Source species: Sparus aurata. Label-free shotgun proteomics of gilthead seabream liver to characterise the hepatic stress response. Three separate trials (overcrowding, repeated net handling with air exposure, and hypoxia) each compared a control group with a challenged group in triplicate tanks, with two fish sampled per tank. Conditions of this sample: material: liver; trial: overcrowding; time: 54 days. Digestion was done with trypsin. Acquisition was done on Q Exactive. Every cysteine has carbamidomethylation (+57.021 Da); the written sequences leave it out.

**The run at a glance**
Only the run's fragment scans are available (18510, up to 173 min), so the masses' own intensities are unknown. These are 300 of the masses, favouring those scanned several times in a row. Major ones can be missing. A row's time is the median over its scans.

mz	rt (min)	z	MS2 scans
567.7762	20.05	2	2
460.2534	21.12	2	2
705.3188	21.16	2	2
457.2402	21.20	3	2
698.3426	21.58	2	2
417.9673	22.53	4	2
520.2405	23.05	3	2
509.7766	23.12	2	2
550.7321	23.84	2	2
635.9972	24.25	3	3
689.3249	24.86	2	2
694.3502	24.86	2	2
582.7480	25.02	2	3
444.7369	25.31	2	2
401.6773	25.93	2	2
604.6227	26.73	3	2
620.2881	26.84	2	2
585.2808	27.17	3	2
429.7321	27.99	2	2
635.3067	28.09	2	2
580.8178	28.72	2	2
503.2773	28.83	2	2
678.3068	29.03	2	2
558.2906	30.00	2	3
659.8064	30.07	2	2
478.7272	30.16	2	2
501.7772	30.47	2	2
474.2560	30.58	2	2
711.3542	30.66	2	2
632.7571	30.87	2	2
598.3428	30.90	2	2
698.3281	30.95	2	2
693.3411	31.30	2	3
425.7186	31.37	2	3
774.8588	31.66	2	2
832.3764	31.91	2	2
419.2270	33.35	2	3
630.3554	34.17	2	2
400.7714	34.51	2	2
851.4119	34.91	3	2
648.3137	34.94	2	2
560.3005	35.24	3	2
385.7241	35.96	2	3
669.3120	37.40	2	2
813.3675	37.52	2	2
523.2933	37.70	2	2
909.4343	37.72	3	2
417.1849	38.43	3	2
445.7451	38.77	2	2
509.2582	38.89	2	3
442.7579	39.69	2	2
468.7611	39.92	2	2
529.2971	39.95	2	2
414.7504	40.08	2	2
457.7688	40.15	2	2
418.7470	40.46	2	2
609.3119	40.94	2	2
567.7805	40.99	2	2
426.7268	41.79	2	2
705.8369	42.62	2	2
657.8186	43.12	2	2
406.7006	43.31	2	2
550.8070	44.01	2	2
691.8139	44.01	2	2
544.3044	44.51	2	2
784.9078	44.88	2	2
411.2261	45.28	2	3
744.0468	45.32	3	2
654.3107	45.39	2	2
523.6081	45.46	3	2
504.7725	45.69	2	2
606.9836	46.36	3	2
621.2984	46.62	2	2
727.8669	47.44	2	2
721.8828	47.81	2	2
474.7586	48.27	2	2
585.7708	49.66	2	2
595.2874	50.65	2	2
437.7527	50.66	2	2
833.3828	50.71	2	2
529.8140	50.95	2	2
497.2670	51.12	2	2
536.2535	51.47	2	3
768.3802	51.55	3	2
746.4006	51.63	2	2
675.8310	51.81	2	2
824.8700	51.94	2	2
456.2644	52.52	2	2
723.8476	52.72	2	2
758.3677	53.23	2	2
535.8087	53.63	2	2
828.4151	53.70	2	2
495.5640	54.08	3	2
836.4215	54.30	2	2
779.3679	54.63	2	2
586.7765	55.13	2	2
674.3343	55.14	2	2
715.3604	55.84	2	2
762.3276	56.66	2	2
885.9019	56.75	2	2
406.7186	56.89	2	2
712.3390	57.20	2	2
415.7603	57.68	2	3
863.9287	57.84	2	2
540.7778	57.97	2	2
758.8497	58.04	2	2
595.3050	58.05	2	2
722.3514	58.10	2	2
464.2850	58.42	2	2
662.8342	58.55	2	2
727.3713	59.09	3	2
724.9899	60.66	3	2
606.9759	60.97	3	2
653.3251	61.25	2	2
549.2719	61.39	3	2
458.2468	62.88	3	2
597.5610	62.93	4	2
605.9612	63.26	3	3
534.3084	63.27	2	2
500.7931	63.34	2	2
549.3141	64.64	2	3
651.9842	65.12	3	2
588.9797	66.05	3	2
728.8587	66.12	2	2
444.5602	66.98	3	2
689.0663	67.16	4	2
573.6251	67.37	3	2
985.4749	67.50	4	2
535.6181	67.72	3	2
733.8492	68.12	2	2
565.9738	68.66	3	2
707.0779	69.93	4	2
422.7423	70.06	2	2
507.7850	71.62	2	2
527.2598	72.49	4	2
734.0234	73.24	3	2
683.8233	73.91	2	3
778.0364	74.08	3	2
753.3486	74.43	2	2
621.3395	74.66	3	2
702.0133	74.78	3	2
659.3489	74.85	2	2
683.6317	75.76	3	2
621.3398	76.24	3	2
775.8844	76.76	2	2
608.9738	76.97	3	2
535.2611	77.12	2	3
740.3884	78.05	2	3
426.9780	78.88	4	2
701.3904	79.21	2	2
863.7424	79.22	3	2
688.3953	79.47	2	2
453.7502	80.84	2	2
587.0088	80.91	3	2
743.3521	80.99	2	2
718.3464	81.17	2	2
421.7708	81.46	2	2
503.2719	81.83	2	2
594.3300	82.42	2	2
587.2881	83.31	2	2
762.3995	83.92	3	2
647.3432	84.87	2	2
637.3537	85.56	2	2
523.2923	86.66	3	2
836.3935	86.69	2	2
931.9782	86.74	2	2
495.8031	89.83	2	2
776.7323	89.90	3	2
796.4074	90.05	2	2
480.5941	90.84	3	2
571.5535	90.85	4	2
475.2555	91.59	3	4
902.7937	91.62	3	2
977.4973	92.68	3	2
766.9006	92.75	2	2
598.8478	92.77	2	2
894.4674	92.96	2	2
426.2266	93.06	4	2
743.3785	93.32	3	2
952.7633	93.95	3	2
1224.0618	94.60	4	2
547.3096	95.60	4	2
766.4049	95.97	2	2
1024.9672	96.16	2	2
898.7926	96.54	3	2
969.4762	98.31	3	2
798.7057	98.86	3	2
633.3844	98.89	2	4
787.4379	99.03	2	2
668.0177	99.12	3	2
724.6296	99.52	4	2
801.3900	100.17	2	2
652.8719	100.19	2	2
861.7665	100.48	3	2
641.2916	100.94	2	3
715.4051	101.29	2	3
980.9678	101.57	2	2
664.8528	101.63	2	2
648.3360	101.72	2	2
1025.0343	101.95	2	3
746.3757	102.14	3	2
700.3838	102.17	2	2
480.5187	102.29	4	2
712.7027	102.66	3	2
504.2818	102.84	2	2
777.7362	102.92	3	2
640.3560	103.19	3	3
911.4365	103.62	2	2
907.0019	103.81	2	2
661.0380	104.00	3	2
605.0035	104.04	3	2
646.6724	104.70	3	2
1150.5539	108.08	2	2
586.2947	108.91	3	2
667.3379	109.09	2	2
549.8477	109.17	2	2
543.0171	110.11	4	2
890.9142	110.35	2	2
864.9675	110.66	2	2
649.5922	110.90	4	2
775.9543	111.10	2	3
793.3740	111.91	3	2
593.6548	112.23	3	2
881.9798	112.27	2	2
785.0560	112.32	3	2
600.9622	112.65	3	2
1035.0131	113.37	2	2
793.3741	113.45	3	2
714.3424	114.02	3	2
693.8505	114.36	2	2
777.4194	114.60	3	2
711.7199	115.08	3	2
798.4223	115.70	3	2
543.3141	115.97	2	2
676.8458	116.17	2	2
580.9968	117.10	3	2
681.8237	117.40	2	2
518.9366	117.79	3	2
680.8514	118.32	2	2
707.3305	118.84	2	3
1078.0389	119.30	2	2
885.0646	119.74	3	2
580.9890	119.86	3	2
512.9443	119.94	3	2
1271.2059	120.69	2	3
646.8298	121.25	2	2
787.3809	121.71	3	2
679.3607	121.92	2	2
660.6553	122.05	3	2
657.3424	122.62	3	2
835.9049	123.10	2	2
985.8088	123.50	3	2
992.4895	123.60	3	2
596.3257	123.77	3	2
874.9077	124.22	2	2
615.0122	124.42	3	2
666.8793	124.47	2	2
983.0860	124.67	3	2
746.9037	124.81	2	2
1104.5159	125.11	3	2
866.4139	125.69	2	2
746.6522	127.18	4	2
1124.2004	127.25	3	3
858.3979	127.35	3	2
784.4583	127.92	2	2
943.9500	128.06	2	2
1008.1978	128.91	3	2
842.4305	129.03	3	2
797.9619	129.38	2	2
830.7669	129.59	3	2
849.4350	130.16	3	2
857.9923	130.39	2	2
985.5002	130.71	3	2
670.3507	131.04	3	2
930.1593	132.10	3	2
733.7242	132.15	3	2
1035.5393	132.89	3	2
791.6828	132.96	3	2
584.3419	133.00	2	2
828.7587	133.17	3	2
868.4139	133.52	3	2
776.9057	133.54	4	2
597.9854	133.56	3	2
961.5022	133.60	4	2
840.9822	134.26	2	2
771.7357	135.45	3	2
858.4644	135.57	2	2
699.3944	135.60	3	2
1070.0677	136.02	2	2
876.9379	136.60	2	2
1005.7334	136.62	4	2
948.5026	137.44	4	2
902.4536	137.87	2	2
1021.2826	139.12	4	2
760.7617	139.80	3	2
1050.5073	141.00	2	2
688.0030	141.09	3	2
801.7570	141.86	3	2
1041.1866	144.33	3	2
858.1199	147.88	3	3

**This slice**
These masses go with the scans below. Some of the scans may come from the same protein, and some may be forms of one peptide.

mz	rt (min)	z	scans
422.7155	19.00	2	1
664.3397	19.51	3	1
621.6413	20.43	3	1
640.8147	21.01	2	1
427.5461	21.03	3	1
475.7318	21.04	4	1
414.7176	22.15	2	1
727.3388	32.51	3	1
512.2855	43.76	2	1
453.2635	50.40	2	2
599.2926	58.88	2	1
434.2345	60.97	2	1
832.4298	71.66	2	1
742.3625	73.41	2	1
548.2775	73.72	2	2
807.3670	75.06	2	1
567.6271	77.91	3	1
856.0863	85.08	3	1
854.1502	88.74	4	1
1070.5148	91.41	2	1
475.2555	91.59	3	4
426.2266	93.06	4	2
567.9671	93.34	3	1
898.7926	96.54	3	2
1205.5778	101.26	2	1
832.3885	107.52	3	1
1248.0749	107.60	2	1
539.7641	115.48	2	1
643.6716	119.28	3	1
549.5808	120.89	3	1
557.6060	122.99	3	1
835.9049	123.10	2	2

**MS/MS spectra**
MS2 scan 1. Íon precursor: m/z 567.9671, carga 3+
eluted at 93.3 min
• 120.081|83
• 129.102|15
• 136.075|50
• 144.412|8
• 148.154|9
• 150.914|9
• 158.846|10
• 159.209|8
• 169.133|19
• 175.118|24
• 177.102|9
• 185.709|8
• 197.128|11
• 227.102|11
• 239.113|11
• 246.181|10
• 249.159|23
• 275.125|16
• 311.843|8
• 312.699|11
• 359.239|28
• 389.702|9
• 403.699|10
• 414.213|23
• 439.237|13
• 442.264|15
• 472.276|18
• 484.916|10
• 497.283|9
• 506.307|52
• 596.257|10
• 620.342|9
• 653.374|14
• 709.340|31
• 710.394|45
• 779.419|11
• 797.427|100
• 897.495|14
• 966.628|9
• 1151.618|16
Proposed sequence: LYHHTGPVSGFFALR [99%]
What each peak is: y(1) = 175.118, y(3) = 359.239, y(4) = 506.307, y(5) = 653.374, y(6) = 710.394, y(7) = 797.427, y(9)^2+ = 497.283, y(11) = 1151.618, b(3) = 414.213, b(6) = 709.340, b(7)^2+ = 403.699, y(7)-H2O = 779.419, a(2) = 249.159, internal-PV-CO = 169.133, internal-PV = 197.128, internal-HT = 239.113, internal-HH = 275.125, imm F = 120.081, imm Y = 136.075

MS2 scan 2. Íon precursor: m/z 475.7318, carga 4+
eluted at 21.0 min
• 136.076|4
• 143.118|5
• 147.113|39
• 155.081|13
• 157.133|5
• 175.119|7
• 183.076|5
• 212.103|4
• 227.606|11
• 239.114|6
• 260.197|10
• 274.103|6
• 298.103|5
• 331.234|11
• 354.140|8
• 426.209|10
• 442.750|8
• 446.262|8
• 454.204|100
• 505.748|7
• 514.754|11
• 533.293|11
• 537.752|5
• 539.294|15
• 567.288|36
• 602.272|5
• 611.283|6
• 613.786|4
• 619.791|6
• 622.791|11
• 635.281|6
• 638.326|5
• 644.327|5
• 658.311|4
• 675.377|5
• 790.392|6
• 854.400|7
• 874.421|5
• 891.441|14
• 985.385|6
Proposed sequence: EADRLASEHTEQSDAIK [99%]
What each peak is: y(1) = 147.113, y(2) = 260.197, y(3) = 331.234, y(4) = 446.262, y(5) = 533.293, y(7) = 790.392, y(8) = 891.441, y(9)^2+ = 514.754, y(11)^2+ = 622.791, y(12)^2+ = 658.311, y(6)-NH3 = 644.327, y(8)-NH3 = 874.421, y(9)-H2O^2+ = 505.748, y(11)-H2O^2+ = 613.786, b(2)-H2O = 183.076, b(3)-H2O = 298.103, b(4)-H2O = 454.204, b(4)-H2O^2+ = 227.606, b(6)-H2O = 638.326, b(8)-H2O = 854.400, b(11)-H2O^2+ = 611.283, internal-HT = 239.114, internal-SDA = 274.103, internal-SEH = 354.140

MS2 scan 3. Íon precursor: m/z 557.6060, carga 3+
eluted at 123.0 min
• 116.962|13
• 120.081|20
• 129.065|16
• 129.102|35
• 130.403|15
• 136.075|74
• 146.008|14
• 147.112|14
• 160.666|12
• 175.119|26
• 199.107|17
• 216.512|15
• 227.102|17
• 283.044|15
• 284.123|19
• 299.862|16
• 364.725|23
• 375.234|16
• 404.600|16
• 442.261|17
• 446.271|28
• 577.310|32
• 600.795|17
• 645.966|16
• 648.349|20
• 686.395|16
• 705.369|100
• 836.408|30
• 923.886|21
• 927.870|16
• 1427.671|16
Proposed sequence: QFLGPEYMGAMASLR [99%]
What each peak is: y(1) = 175.119, y(3) = 375.234, y(4) = 446.271, y(5) = 577.310, y(6) = 648.349, y(7) = 705.369, y(8) = 836.408, internal-GA = 129.065, internal-PE-CO = 199.107, internal-PE = 227.102, internal-GPE = 284.123, imm F = 120.081, imm Y = 136.075

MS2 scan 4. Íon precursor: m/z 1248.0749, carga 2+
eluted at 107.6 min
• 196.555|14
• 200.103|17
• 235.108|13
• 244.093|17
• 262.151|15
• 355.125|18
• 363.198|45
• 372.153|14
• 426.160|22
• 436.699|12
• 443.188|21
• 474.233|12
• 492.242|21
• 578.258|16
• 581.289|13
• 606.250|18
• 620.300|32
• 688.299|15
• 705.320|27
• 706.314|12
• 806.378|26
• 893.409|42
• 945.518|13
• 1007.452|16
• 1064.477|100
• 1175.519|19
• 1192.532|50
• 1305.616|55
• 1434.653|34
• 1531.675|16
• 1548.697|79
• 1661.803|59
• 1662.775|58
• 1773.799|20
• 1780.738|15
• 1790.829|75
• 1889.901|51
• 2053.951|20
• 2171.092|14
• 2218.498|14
Proposed sequence: GDAQAYVELNELQGNSWQETSR [99%]
What each peak is: y(2) = 262.151, y(3) = 363.198, y(4) = 492.242, y(5) = 620.300, y(6) = 806.378, y(7) = 893.409, y(8) = 1007.452, y(9) = 1064.477, y(10) = 1192.532, y(11) = 1305.616, y(12) = 1434.653, y(13) = 1548.697, y(15) = 1790.829, y(16) = 1889.901, b(3) = 244.093, b(4) = 372.153, b(5) = 443.188, b(6) = 606.250, b(7) = 705.320, y(4)-H2O = 474.233, y(13)-NH3 = 1531.675, y(15)-NH3 = 1773.799, b(4)-NH3 = 355.125, b(5)-NH3 = 426.160, b(7)-NH3 = 688.299, a(6) = 578.258, internal-AQ = 200.103, internal-AY = 235.108

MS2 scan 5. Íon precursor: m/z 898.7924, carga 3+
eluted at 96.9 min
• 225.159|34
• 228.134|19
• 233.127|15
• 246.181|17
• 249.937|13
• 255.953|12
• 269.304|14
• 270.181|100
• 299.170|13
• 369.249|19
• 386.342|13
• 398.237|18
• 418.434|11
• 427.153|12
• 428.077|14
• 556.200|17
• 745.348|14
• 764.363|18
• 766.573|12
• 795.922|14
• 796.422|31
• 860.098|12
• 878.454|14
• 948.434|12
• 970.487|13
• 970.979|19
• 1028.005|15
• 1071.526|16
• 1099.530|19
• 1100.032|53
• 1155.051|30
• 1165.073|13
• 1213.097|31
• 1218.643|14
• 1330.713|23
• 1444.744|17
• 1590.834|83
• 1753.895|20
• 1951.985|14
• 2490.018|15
Proposed sequence: GLVVQGSNGEYPYLTEEERVEVVK [90%]
What each peak is: y(2) = 246.181, y(11) = 1330.713, y(13) = 1590.834, y(13)^2+ = 795.922, y(14) = 1753.895, y(16)^2+ = 970.487, y(19)^2+ = 1099.530, y(21)^2+ = 1213.097, b(3) = 270.181, b(4) = 369.249, y(20)-NH3^2+ = 1155.051, internal-VQ = 228.134

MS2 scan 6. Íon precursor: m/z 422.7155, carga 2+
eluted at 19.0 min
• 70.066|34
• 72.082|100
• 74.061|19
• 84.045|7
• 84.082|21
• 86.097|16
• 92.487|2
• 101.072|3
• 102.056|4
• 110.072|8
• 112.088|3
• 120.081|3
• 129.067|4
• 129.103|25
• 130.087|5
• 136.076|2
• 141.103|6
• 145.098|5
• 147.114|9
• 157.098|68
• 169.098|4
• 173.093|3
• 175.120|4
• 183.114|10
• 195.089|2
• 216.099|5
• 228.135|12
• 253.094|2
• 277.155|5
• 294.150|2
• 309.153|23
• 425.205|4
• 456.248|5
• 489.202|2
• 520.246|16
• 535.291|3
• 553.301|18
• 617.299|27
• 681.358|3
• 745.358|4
Proposed sequence: VGAPPM[Oxidation]EK [98%]
What each peak is: y(1) = 147.114, y(4) = 520.246, y(5) = 617.299, y(5)^2+ = 309.153, y(7) = 745.358, b(2) = 157.098, b(3) = 228.135, y(1)-NH3 = 130.087, y(4)-CH4SO = 456.248, y(5)-CH4SO = 553.301, y(5)-CH4SO^2+ = 277.155, y(7)-CH4SO = 681.358, a(2) = 129.103, internal-GA-CO = 101.072, internal-GA = 129.067, internal-AP-CO = 141.103, internal-AP = 169.098, imm P = 70.066, imm V = 72.082, imm E-H2O = 84.045, imm K-NH3 = 84.082, imm E = 102.056

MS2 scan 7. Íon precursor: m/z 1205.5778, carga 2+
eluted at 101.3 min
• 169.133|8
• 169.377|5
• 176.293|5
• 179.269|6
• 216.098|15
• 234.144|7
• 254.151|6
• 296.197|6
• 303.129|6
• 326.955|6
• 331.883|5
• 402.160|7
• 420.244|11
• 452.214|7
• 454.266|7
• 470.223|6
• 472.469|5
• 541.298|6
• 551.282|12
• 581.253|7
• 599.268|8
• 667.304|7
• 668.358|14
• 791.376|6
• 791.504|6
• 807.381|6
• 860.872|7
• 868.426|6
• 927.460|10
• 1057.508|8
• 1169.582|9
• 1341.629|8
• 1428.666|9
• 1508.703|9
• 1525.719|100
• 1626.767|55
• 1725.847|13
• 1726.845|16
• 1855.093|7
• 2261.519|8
Proposed sequence: SQSEGPVVTPSGDIEMQTFSVSK [99%]
What each peak is: y(2) = 234.144, y(4) = 420.244, y(6) = 668.358, y(8) = 927.460, y(10) = 1169.582, y(12) = 1341.629, y(13) = 1428.666, y(14) = 1525.719, y(15) = 1626.767, y(16) = 1725.847, b(2) = 216.098, b(3) = 303.129, y(14)-NH3 = 1508.703, b(7)-H2O = 667.304, internal-GPV = 254.151, internal-PVV = 296.197, internal-QSEG = 402.160, internal-PSGDI = 470.223, internal-PSGDIE = 599.268, y(16) 13C = 1726.845

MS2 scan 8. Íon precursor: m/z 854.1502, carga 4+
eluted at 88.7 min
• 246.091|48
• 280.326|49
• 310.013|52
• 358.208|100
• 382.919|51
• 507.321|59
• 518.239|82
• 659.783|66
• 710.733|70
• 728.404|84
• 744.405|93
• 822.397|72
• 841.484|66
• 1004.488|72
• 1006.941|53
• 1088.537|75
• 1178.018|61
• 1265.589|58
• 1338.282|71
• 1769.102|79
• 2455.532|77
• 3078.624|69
Proposed sequence: HTIVDENSNGNGPAWASGVNKDDYQLICPNK [60%] / none of these [40%]
What each peak is: y(3) = 358.208, y(4) = 518.239, y(6) = 744.405, y(10) = 1265.589, y(17)^2+ = 1004.488, y(19)^2+ = 1088.537, b(13)-NH3^2+ = 659.783

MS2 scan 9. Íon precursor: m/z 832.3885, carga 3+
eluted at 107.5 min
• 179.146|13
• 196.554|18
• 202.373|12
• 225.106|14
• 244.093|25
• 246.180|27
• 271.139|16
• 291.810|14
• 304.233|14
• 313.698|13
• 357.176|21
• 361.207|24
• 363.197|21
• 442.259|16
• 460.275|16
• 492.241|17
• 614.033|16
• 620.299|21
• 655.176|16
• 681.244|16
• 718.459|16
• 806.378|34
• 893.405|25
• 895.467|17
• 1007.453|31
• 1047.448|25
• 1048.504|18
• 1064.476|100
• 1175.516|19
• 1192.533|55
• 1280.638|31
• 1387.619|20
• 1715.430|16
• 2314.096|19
Same neutral mass as scan 4, in a different charge state and at about the same time. Recurring here: scan 4's y(3), y(4), y(5), y(6), y(7), y(8), y(9) and y(10).
Proposed sequence: GDAQAYVELNELQGNSWQETSR [90%]
What each peak is: y(3) = 363.197, y(4) = 492.241, y(5) = 620.299, y(6) = 806.378, y(7) = 893.405, y(8) = 1007.453, y(9) = 1064.476, y(10) = 1192.533, b(3) = 244.093, y(9)-NH3 = 1047.448, y(10)-NH3 = 1175.516, internal-AQA = 271.139, internal-ELN = 357.176

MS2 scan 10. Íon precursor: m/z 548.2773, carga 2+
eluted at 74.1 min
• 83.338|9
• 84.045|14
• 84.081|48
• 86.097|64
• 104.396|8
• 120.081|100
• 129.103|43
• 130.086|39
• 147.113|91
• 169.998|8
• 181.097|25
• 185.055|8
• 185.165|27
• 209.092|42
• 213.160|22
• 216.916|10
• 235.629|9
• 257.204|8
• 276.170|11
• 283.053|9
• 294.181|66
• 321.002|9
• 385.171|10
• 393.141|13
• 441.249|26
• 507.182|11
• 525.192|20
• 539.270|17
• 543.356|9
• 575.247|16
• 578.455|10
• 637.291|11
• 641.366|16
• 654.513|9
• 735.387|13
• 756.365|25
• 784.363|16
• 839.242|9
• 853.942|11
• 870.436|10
Proposed sequence: QPDNSLFFK [99%]
What each peak is: y(1) = 147.113, y(2) = 294.181, y(3) = 441.249, y(5) = 641.366, y(7) = 870.436, y(1)-H2O = 129.103, y(1)-NH3 = 130.086, y(2)-H2O = 276.170, b(2)-NH3 = 209.092, b(5)-NH3 = 525.192, b(6)-H2O = 637.291, b(7)-H2O = 784.363, parent-H2O^2+ = 539.270, imm Q-NH3 = 84.045, imm K-NH3 = 84.081, imm L/I = 86.097, imm F = 120.081

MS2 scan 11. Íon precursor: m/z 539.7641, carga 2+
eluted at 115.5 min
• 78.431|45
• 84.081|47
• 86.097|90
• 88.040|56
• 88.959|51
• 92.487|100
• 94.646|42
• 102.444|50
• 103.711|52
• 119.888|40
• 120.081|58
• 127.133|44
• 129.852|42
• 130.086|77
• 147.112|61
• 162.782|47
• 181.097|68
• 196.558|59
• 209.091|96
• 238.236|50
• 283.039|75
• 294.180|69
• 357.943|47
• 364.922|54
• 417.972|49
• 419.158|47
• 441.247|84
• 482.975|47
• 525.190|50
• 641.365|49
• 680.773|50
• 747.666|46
Relative to scan 10, this peptide measures about 17.03 Da lighter. Recurring here: scan 10's y(1), y(2), y(3) and y(5).
Proposed sequence: [Gln->pyro-Glu]-QPDNSLFFK [99%]
What each peak is: y(1) = 147.112, y(2) = 294.180, y(3) = 441.247, y(5) = 641.365, b(2) = 209.091, b(5) = 525.190, y(1)-NH3 = 130.086, a(2) = 181.097, imm K-NH3 = 84.081, imm L/I = 86.097, imm D = 88.040, imm F = 120.081

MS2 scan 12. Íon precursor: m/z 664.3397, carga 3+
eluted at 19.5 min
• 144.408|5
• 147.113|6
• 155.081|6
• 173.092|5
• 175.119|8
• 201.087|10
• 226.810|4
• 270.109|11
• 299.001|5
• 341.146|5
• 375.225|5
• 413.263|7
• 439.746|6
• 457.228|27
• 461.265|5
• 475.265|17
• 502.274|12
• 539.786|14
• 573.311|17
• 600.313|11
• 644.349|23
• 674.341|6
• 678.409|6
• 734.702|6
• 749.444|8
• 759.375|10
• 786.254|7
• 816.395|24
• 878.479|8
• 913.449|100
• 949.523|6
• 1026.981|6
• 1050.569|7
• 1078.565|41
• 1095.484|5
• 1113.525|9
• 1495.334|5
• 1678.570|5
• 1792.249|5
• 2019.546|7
Proposed sequence: KRQPPAAEAEPGDAAAQQR [99%]
What each peak is: y(1) = 175.119, y(4) = 502.274, y(5) = 573.311, y(6) = 644.349, y(7) = 759.375, y(8) = 816.395, y(9) = 913.449, y(9)^2+ = 457.228, y(11) = 1113.525, b(3) = 413.263, b(6) = 678.409, b(7) = 749.444, b(7)^2+ = 375.225, b(8) = 878.479, b(8)^2+ = 439.746, b(9) = 949.523, b(9)^2+ = 475.265, b(10) = 1078.565, b(10)^2+ = 539.786, b(13)^2+ = 674.341, a(10) = 1050.569, internal-PG = 155.081, internal-AE-CO = 173.092, internal-AE = 201.087, internal-PGD = 270.109, internal-PGDA = 341.146

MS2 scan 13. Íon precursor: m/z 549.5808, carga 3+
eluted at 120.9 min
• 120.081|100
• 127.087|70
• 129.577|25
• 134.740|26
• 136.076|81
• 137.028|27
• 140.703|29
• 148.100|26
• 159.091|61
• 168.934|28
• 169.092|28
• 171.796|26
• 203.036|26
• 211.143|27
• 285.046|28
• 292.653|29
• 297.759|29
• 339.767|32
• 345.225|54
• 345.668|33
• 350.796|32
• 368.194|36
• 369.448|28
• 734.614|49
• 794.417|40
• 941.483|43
Proposed sequence: AMDSDWFGQTYLGR [60%] / none of these [40%]
What each peak is: y(3) = 345.225, y(7) = 794.417, y(8) = 941.483, imm F = 120.081, imm Y = 136.076, imm W = 159.091

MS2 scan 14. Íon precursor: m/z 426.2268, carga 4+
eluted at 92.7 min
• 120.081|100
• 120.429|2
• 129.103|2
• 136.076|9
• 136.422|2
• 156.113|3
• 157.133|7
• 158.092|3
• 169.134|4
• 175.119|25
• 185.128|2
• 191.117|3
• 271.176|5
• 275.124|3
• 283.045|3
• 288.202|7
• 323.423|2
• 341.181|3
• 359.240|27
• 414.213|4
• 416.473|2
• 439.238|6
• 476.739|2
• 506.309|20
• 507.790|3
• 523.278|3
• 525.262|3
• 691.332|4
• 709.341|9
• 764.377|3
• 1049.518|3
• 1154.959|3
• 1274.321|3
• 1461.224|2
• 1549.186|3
The same neutral mass as scan 1, in a different charge state. Shared peaks include that scan's b(3), b(6), y(1), y(3) and y(4).
Proposed sequence: LYHHTGPVSGFFALR [99%]
What each peak is: y(1) = 175.119, y(2) = 288.202, y(3) = 359.240, y(4) = 506.309, b(3) = 414.213, b(6) = 709.341, b(10) = 1049.518, b(10)^2+ = 525.262, y(1)-NH3 = 158.092, y(2)-NH3 = 271.176, b(6)-H2O = 691.332, internal-AL-CO = 157.133, internal-AL = 185.128, internal-HH = 275.124, internal-GPVS = 341.181, imm F = 120.081, imm Y = 136.076

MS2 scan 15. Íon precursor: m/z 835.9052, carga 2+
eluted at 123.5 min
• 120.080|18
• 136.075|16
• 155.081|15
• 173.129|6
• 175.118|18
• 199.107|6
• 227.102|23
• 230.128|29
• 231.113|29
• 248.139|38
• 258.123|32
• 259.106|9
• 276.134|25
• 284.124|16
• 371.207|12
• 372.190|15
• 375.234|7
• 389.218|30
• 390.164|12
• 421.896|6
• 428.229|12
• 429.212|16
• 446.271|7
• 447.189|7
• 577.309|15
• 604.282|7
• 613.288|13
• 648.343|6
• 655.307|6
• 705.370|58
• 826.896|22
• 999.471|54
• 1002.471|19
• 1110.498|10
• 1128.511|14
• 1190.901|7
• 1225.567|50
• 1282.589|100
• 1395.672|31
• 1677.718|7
Same neutral mass as scan 3, at another charge and at about the same time. Shared peaks include that scan's y(1), y(3), y(4), y(5), y(6) and y(7).
Proposed sequence: QFLGPEYMGAMASLR [99%]
What each peak is: y(1) = 175.118, y(3) = 375.234, y(4) = 446.271, y(5) = 577.309, y(6) = 648.343, y(7) = 705.370, y(9) = 999.471, y(10) = 1128.511, y(11) = 1225.567, y(11)^2+ = 613.288, y(12) = 1282.589, y(13) = 1395.672, b(2) = 276.134, b(3) = 389.218, y(10)-H2O = 1110.498, y(11)-H2O^2+ = 604.282, b(2)-H2O = 258.123, b(2)-NH3 = 259.106, b(3)-H2O = 371.207, b(3)-NH3 = 372.190, b(4)-H2O = 428.229, b(4)-NH3 = 429.212, b(6)-NH3 = 655.307, a(2) = 248.139, parent-H2O^2+ = 826.896, internal-GP = 155.081, internal-PE-CO = 199.107, internal-PE = 227.102, internal-GPE = 284.124, internal-PEY = 390.164, internal-GPEY = 447.189, imm F = 120.080, imm Y = 136.075

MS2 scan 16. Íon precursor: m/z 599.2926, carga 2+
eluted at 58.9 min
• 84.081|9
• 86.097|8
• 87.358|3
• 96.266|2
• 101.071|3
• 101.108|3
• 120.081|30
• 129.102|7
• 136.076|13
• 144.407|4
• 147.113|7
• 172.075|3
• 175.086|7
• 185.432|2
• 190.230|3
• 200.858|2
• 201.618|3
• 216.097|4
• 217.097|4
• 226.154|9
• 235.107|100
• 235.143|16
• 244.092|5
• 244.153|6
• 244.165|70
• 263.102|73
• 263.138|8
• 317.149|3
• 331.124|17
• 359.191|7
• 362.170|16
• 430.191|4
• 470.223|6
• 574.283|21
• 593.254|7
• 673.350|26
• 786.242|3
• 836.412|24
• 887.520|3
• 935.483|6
Proposed sequence: DFVYVSQDPK [99%]
What each peak is: y(1) = 147.113, y(2) = 244.165, y(3) = 359.191, y(5) = 574.283, y(6) = 673.350, y(7) = 836.412, y(8) = 935.483, b(2) = 263.102, b(3) = 362.170, y(1)-H2O = 129.102, y(2)-H2O = 226.154, y(4)-NH3 = 470.223, a(2) = 235.107, internal-SQ = 216.097, internal-VY-CO = 235.143, internal-QD = 244.092, internal-VY = 263.138, internal-SQD = 331.124, internal-VSQD = 430.191, imm K-NH3 = 84.081, imm Q = 101.071, imm K = 101.108, imm F = 120.081, imm Y = 136.076

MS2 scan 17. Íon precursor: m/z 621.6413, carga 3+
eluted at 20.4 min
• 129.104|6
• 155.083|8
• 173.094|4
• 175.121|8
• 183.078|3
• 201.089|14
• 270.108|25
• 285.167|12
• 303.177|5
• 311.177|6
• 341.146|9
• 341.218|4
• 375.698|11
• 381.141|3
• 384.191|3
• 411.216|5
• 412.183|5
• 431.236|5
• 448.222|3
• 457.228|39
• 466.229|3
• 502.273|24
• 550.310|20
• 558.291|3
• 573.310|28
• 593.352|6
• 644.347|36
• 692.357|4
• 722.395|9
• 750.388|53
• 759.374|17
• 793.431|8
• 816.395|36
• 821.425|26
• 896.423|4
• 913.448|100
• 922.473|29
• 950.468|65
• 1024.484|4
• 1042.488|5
Compared with scan 12, the neutral mass is about 128.10 Da lighter. Recurring here: scan 12's y(1), y(4), y(5), y(6), y(7), y(8), y(9) and y(9)^2+. Shifted by that mass, divided by the ion's charge: scan 12's b(3) to 285.167 (b(2) here), b(6) to 550.310 (b(5) here), b(7)^2+ to 311.177 (b(6)^2+ here), b(8) to 750.388 (b(7) here), b(8)^2+ to 375.698 (b(7)^2+ here).
Proposed sequence: RQPPAAEAEPGDAAAQQR [99%]
What each peak is: y(1) = 175.121, y(2) = 303.177, y(3) = 431.236, y(4) = 502.273, y(5) = 573.310, y(6) = 644.347, y(7) = 759.374, y(8) = 816.395, y(9) = 913.448, y(9)^2+ = 457.228, y(10) = 1042.488, b(2) = 285.167, b(5) = 550.310, b(6)^2+ = 311.177, b(7) = 750.388, b(7)^2+ = 375.698, b(8) = 821.425, b(8)^2+ = 411.216, b(9) = 950.468, y(9)-NH3 = 896.423, y(9)-H2O^2+ = 448.222, y(10)-H2O = 1024.484, a(7) = 722.395, a(8) = 793.431, a(9) = 922.473, internal-PG = 155.083, internal-PGD = 270.108, internal-PGDA = 341.146, internal-PGDAA = 412.183, internal-PPAAE = 466.229

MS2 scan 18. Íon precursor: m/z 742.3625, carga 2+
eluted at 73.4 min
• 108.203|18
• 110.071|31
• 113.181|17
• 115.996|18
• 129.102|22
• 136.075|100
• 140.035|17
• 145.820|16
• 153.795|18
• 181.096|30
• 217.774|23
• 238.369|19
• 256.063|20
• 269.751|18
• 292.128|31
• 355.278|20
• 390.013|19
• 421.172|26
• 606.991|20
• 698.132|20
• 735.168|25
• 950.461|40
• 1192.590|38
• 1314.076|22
Proposed sequence: YQEISNNLEFAR [90%]
What each peak is: y(8) = 950.461, y(10) = 1192.590, b(2) = 292.128, b(3) = 421.172, imm Y = 136.075

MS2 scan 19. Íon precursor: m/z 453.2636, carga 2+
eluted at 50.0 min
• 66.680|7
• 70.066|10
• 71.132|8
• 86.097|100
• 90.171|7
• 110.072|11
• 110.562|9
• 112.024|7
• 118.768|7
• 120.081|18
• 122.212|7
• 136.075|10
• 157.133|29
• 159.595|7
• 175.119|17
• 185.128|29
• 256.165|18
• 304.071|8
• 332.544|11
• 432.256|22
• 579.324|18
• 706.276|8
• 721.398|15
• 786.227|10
Proposed sequence: LAAAFGVTR [99%]
What each peak is: y(1) = 175.119, y(4) = 432.256, y(5) = 579.324, y(7) = 721.398, b(2) = 185.128, b(3) = 256.165, a(2) = 157.133, imm L/I = 86.097, imm F = 120.081

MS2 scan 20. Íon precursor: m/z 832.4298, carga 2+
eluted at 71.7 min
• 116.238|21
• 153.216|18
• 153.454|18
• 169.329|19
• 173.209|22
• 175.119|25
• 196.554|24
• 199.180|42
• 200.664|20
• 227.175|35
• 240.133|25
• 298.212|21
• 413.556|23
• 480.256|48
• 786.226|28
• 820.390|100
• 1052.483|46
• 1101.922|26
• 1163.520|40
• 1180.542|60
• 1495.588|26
Proposed sequence: ILASVQTMPQDAAYR [99%]
What each peak is: y(1) = 175.119, y(4) = 480.256, y(7) = 820.390, y(9) = 1052.483, y(10) = 1180.542, b(2) = 227.175, b(3) = 298.212, y(10)-NH3 = 1163.520, a(2) = 199.180

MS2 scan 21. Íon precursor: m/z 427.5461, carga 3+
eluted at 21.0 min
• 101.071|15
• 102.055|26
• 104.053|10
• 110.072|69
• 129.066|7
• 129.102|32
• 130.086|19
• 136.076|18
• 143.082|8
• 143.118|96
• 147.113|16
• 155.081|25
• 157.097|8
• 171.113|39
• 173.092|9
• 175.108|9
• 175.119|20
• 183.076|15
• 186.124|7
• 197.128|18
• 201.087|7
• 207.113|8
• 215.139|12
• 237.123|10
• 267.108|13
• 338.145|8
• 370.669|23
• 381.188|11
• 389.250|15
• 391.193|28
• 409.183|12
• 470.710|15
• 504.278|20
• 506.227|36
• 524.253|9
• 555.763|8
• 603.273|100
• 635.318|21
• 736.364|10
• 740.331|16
Proposed sequence: GLVAAEHPDSER [99%]
What each peak is: y(1) = 175.119, y(3) = 391.193, y(5) = 603.273, y(6) = 740.331, y(6)^2+ = 370.669, y(8)^2+ = 470.710, y(10)^2+ = 555.763, b(2) = 171.113, a(2) = 143.118, internal-AA = 143.082, internal-AE-CO = 173.092, internal-AE-H2O = 183.076, internal-AE = 201.087, internal-EH = 267.108, internal-AEH = 338.145, internal-AAEH = 409.183, imm E = 102.055, imm H = 110.072

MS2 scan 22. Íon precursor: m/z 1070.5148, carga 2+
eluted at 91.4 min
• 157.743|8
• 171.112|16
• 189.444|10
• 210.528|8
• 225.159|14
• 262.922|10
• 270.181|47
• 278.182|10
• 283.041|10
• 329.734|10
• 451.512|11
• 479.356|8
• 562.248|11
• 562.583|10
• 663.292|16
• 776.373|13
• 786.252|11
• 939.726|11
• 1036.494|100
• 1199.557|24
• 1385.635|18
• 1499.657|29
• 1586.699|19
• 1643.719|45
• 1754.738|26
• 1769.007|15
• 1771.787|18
Relative to scan 5, the neutral mass is about 554.34 Da lighter. The peaks in common include scan 5's b(3). Shifted by that mass: that scan's y(11) to 776.373 (y(6) here), y(13) to 1036.494 (y(8) here), y(14) to 1199.557 (y(9) here).
Proposed sequence: GLVVQGSNGEYPYLTEEER [99%]
What each peak is: y(4) = 562.248, y(5) = 663.292, y(6) = 776.373, y(8) = 1036.494, y(9) = 1199.557, y(11) = 1385.635, y(12) = 1499.657, y(13) = 1586.699, y(14) = 1643.719, y(15) = 1771.787, b(2) = 171.112, b(3) = 270.181, y(15)-NH3 = 1754.738

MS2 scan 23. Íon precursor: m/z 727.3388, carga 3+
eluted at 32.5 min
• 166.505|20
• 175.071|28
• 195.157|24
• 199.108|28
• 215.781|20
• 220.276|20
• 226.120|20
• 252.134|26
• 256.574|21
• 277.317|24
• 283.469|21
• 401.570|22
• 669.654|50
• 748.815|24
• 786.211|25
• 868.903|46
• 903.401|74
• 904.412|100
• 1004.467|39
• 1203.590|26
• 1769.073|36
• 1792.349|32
Proposed sequence: SSPTASMSVEATKPEESAQDK [90%]
What each peak is: y(8) = 903.401, y(11) = 1203.590, y(16)^2+ = 868.903, y(17)^2+ = 904.412, b(2) = 175.071

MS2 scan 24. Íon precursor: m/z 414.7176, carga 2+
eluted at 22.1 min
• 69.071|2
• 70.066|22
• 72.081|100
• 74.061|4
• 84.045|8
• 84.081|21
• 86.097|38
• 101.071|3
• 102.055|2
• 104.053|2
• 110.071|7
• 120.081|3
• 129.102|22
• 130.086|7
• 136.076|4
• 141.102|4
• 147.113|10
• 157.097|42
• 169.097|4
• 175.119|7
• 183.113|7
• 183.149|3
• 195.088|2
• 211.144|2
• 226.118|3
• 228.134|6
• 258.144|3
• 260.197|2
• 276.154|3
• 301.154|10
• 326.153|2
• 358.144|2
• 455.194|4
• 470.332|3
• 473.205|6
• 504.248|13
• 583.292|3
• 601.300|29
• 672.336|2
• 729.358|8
Against scan 6, the neutral mass is about 16.00 Da lighter. Shared peaks include that scan's b(2), b(3) and y(1). Shifted by that mass, divided by the ion's charge: that scan's y(4) to 504.248, y(5) to 601.300, y(5)^2+ to 301.154, y(7) to 729.358.
Proposed sequence: VGAPPMEK [99%]
What each peak is: y(1) = 147.113, y(2) = 276.154, y(4) = 504.248, y(5) = 601.300, y(5)^2+ = 301.154, y(6) = 672.336, y(7) = 729.358, b(2) = 157.097, b(3) = 228.134, y(1)-NH3 = 130.086, y(2)-H2O = 258.144, y(5)-H2O = 583.292, a(2) = 129.102, internal-AP-CO = 141.102, internal-AP = 169.097, internal-GAP = 226.118, internal-PPM = 326.153, internal-PME = 358.144, internal-PPME = 455.194, imm P = 70.066, imm V = 72.081, imm E-H2O = 84.045, imm K-NH3 = 84.081, imm E = 102.055, imm M = 104.053

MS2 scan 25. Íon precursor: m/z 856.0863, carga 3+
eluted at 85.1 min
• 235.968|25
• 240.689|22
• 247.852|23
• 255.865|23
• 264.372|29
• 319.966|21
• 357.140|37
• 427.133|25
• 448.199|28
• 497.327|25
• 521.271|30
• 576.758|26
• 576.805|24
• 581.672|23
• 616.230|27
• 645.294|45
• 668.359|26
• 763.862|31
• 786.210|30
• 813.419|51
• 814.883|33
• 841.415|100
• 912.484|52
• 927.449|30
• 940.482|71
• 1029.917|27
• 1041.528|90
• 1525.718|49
Compared with scan 7, the neutral mass is about 156.10 Da heavier. The peaks in common include that scan's y(6), y(8) and y(14).
Proposed sequence: RSQSEGPVVTPSGDIEMQTFSVSK [90%]
What each peak is: y(6) = 668.359, y(8) = 927.449, y(14) = 1525.718, b(6) = 645.294, b(8) = 841.415, b(9) = 940.482, b(10) = 1041.528, b(10)^2+ = 521.271, a(8) = 813.419, a(9) = 912.484, internal-PSGD = 357.140

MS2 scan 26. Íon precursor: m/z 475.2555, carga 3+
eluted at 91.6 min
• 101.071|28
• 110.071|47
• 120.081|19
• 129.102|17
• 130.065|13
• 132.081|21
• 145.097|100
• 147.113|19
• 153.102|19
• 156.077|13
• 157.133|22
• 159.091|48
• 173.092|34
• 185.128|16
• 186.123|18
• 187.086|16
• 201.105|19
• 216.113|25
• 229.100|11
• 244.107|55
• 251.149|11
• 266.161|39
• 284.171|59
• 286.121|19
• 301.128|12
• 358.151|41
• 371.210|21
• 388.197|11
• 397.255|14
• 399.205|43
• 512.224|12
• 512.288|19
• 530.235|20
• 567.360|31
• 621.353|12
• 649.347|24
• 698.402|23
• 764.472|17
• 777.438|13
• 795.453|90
Proposed sequence: TAGWNVPMGLIHK [99%]
What each peak is: y(1) = 147.113, y(2) = 284.171, y(3) = 397.255, y(5) = 567.360, y(6) = 698.402, y(7) = 795.453, b(2) = 173.092, b(5) = 530.235, y(1)-H2O = 129.102, y(2)-H2O = 266.161, b(5)-H2O = 512.224, a(2) = 145.097, internal-PM-CO = 201.105, internal-GW-CO = 216.113, internal-PM = 229.100, internal-GW = 244.107, internal-IH = 251.149, internal-PMG = 286.121, internal-WN = 301.128, internal-GWN = 358.151, internal-PMGL = 399.205, internal-PMGLI = 512.288, internal-PMGLIH = 649.347, imm H = 110.071, imm W = 159.091

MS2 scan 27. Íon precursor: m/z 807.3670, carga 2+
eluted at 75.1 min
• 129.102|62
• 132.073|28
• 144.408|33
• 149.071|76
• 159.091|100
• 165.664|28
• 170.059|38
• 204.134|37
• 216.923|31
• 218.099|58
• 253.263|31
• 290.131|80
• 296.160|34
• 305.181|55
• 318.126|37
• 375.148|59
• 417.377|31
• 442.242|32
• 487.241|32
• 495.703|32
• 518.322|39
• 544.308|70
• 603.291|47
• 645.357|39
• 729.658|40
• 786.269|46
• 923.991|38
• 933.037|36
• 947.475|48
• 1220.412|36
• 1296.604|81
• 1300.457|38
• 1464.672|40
Proposed sequence: WMGYEENLNTATGK [90%]
What each peak is: y(2) = 204.134, y(3) = 305.181, y(9) = 947.475, y(12) = 1296.604, b(2) = 318.126, b(3) = 375.148, y(1)-H2O = 129.102, a(2) = 290.131, imm W = 159.091

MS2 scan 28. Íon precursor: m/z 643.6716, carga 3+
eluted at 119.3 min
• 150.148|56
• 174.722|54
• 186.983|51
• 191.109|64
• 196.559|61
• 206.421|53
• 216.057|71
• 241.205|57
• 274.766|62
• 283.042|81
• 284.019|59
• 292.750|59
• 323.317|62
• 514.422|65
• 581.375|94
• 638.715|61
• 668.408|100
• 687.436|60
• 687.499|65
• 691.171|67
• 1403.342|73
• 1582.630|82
Proposed sequence: LSDSVVMESALESPIPVR [60%] / none of these [40%]
What each peak is: y(5) = 581.375, y(6) = 668.408

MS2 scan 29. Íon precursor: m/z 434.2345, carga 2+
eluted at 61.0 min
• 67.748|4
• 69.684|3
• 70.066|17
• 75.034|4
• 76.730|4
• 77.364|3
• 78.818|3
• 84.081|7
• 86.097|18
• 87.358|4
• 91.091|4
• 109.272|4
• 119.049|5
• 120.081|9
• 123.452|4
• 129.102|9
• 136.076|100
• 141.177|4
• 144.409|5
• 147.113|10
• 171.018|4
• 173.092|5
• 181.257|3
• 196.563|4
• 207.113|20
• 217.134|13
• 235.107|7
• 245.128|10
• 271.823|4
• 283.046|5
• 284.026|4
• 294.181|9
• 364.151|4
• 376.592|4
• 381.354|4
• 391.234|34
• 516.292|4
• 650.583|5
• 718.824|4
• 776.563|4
Proposed sequence: YAEIPFK [90%]
What each peak is: y(1) = 147.113, y(2) = 294.181, y(3) = 391.234, b(2) = 235.107, b(3) = 364.151, y(1)-H2O = 129.102, a(2) = 207.113, internal-PF-CO = 217.134, internal-PF = 245.128, imm P = 70.066, imm K-NH3 = 84.081, imm L/I = 86.097, imm F = 120.081, imm Y = 136.076

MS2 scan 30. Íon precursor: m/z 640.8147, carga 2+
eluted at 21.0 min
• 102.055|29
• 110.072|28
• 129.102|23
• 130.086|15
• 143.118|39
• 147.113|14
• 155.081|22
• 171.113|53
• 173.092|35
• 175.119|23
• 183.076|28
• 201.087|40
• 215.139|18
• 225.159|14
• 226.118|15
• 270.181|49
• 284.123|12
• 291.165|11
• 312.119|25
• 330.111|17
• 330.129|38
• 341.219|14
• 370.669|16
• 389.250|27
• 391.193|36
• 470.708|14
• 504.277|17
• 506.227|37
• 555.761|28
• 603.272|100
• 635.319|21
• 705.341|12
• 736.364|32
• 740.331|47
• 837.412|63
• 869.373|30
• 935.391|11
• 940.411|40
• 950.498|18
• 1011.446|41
The same neutral mass as scan 21, in a different charge state and at about the same time. Recurring here: that scan's b(2), y(1), y(3), y(5), y(6), y(6)^2+, y(8)^2+ and y(10)^2+.
Proposed sequence: GLVAAEHPDSER [99%]
What each peak is: y(1) = 175.119, y(3) = 391.193, y(5) = 603.272, y(6) = 740.331, y(6)^2+ = 370.669, y(7) = 869.373, y(8) = 940.411, y(8)^2+ = 470.708, y(9) = 1011.446, y(10)^2+ = 555.761, b(2) = 171.113, b(3) = 270.181, b(4) = 341.219, a(2) = 143.118, internal-AE-CO = 173.092, internal-AE-H2O = 183.076, internal-AE = 201.087, imm E = 102.055, imm H = 110.072

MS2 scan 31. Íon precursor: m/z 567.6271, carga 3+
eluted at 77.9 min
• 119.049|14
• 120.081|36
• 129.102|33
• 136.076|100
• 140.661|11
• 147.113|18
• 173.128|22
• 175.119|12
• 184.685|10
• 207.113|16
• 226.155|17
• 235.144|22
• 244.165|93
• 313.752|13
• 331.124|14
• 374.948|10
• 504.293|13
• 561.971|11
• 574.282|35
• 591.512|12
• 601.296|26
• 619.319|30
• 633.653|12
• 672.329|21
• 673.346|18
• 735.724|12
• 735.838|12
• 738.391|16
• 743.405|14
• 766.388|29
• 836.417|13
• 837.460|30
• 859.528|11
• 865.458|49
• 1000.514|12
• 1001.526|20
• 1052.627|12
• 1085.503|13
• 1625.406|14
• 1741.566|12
Compared with scan 16, this peptide measures about 503.29 Da heavier. The peaks in common include scan 16's y(1), y(2), y(5), y(6) and y(7). Moved by the same mass: that scan's b(2) to 766.388 (b(6) here), b(3) to 865.458 (b(7) here).
Proposed sequence: AYLRDFVYVSQDPK [99%]
What each peak is: y(1) = 147.113, y(2) = 244.165, y(5) = 574.282, y(6) = 673.346, y(7) = 836.417, b(4) = 504.293, b(5) = 619.319, b(6) = 766.388, b(7) = 865.458, y(1)-H2O = 129.102, y(2)-H2O = 226.155, a(2) = 207.113, a(6) = 738.391, a(7) = 837.460, internal-SQD = 331.124, imm F = 120.081, imm Y = 136.076

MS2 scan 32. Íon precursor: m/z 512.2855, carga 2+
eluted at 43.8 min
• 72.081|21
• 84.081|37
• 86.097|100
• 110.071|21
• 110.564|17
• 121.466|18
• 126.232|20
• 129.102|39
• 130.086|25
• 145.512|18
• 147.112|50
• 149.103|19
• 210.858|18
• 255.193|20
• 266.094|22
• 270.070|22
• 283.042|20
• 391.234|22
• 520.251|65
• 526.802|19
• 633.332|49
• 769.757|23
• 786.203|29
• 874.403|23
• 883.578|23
Relative to scan 29, the neutral mass is about 156.10 Da heavier. Shared peaks include that scan's y(1) and y(3). Shifted by that mass: that scan's b(3) to 520.251 (b(4) here).
Proposed sequence: RYAEIPFK [90%]
What each peak is: y(1) = 147.112, y(3) = 391.234, b(4) = 520.251, b(5) = 633.332, y(1)-H2O = 129.102, y(1)-NH3 = 130.086, imm K-NH3 = 84.081, imm L/I = 86.097

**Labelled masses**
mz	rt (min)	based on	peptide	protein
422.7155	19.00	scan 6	VGAPPM[Oxidation]EK	HADHB
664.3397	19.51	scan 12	KRQPPAAEAEPGDAAAQQR	SPTBN1
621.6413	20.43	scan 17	RQPPAAEAEPGDAAAQQR	SPTBN1
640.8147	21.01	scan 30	GLVAAEHPDSER	SPTBN1
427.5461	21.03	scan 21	GLVAAEHPDSER	SPTBN1
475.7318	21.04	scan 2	EADRLASEHTEQSDAIK	SPTBN1
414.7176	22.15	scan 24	VGAPPMEK	HADHB
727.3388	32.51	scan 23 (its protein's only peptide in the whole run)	SSPTASMSVEATKPEESAQDK	UBR1 (rests on one peptide)
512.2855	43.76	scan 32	RYAEIPFK	HOGA1
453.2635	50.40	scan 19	LAAAFGVTR	HADHB
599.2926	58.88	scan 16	DFVYVSQDPK	HADHB
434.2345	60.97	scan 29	YAEIPFK	HOGA1
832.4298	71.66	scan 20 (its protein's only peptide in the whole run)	ILASVQTMPQDAAYR	NDUFA5 (rests on one peptide)
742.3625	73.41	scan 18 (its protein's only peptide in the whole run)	YQEISNNLEFAR	CAPRIN1 (rests on one peptide)
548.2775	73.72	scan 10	QPDNSLFFK	GBE1
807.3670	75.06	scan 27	WMGYEENLNTATGK	SLC4A1
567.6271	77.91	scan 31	AYLRDFVYVSQDPK	HADHB
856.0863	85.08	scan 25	RSQSEGPVVTPSGDIEMQTFSVSK	SLC4A1
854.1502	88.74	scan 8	HTIVDENSNGNGPAWASGVNKDDYQLICPNK (uncertain)	Serotransferrin (F2YLA1), if the peptide is right
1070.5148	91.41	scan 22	GLVVQGSNGEYPYLTEEER	HOGA1
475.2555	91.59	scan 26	TAGWNVPMGLIHK	Serotransferrin (F2YLA1)
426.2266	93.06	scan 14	LYHHTGPVSGFFALR	AGXT
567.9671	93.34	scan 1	LYHHTGPVSGFFALR	AGXT
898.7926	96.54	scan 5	GLVVQGSNGEYPYLTEEERVEVVK	HOGA1
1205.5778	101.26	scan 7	SQSEGPVVTPSGDIEMQTFSVSK	SLC4A1
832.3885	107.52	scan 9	GDAQAYVELNELQGNSWQETSR	SLC4A1
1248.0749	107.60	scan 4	GDAQAYVELNELQGNSWQETSR	SLC4A1
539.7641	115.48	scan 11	[Gln->pyro-Glu]-QPDNSLFFK	GBE1
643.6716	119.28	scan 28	LSDSVVMESALESPIPVR (uncertain)	SLC4A1, if the peptide is right
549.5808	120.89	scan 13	AMDSDWFGQTYLGR (uncertain)	HADHB, if the peptide is right
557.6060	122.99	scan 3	QFLGPEYMGAMASLR	Serotransferrin (F2YLA1)
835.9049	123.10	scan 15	QFLGPEYMGAMASLR	Serotransferrin (F2YLA1)

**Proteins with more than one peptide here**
- Scans 2, 12, 17, 21 and 30: 4 peptides of Spectrin beta chain (SPTBN1, A0A671WI59). These scans cover residues 1046-1062, 1684-1695 and 2129-2147 of its 2374 residues.
- Scans 3, 15 and 26: 2 peptides of Serotransferrin (Tf, F2YLA1). These scans cover residues 459-471 and 655-669 of its 691 residues. Scan 8 may belong here too.
- Scans 4, 7, 9, 25 and 27: 4 peptides of Anion exchange protein (SLC4A1, A0A671YQ03). These scans cover residues 72-107 and 175-198 of its 915 residues. Scan 28 may belong here too.
- Scans 5, 22, 29 and 32: 4 peptides of 4-hydroxy-2-oxoglutarate aldolase, mitochondrial (HOGA1, A0A671WT36). These scans cover residues 64-95 of its 328 residues.
- Scans 6, 16, 19, 24 and 31: 4 peptides of Trifunctional enzyme subunit beta, mitochondrial (HADHB, A0A671VLM2). These scans cover residues 239-247, 344-357 and 418-425 of its 483 residues. Scan 13 may belong here too.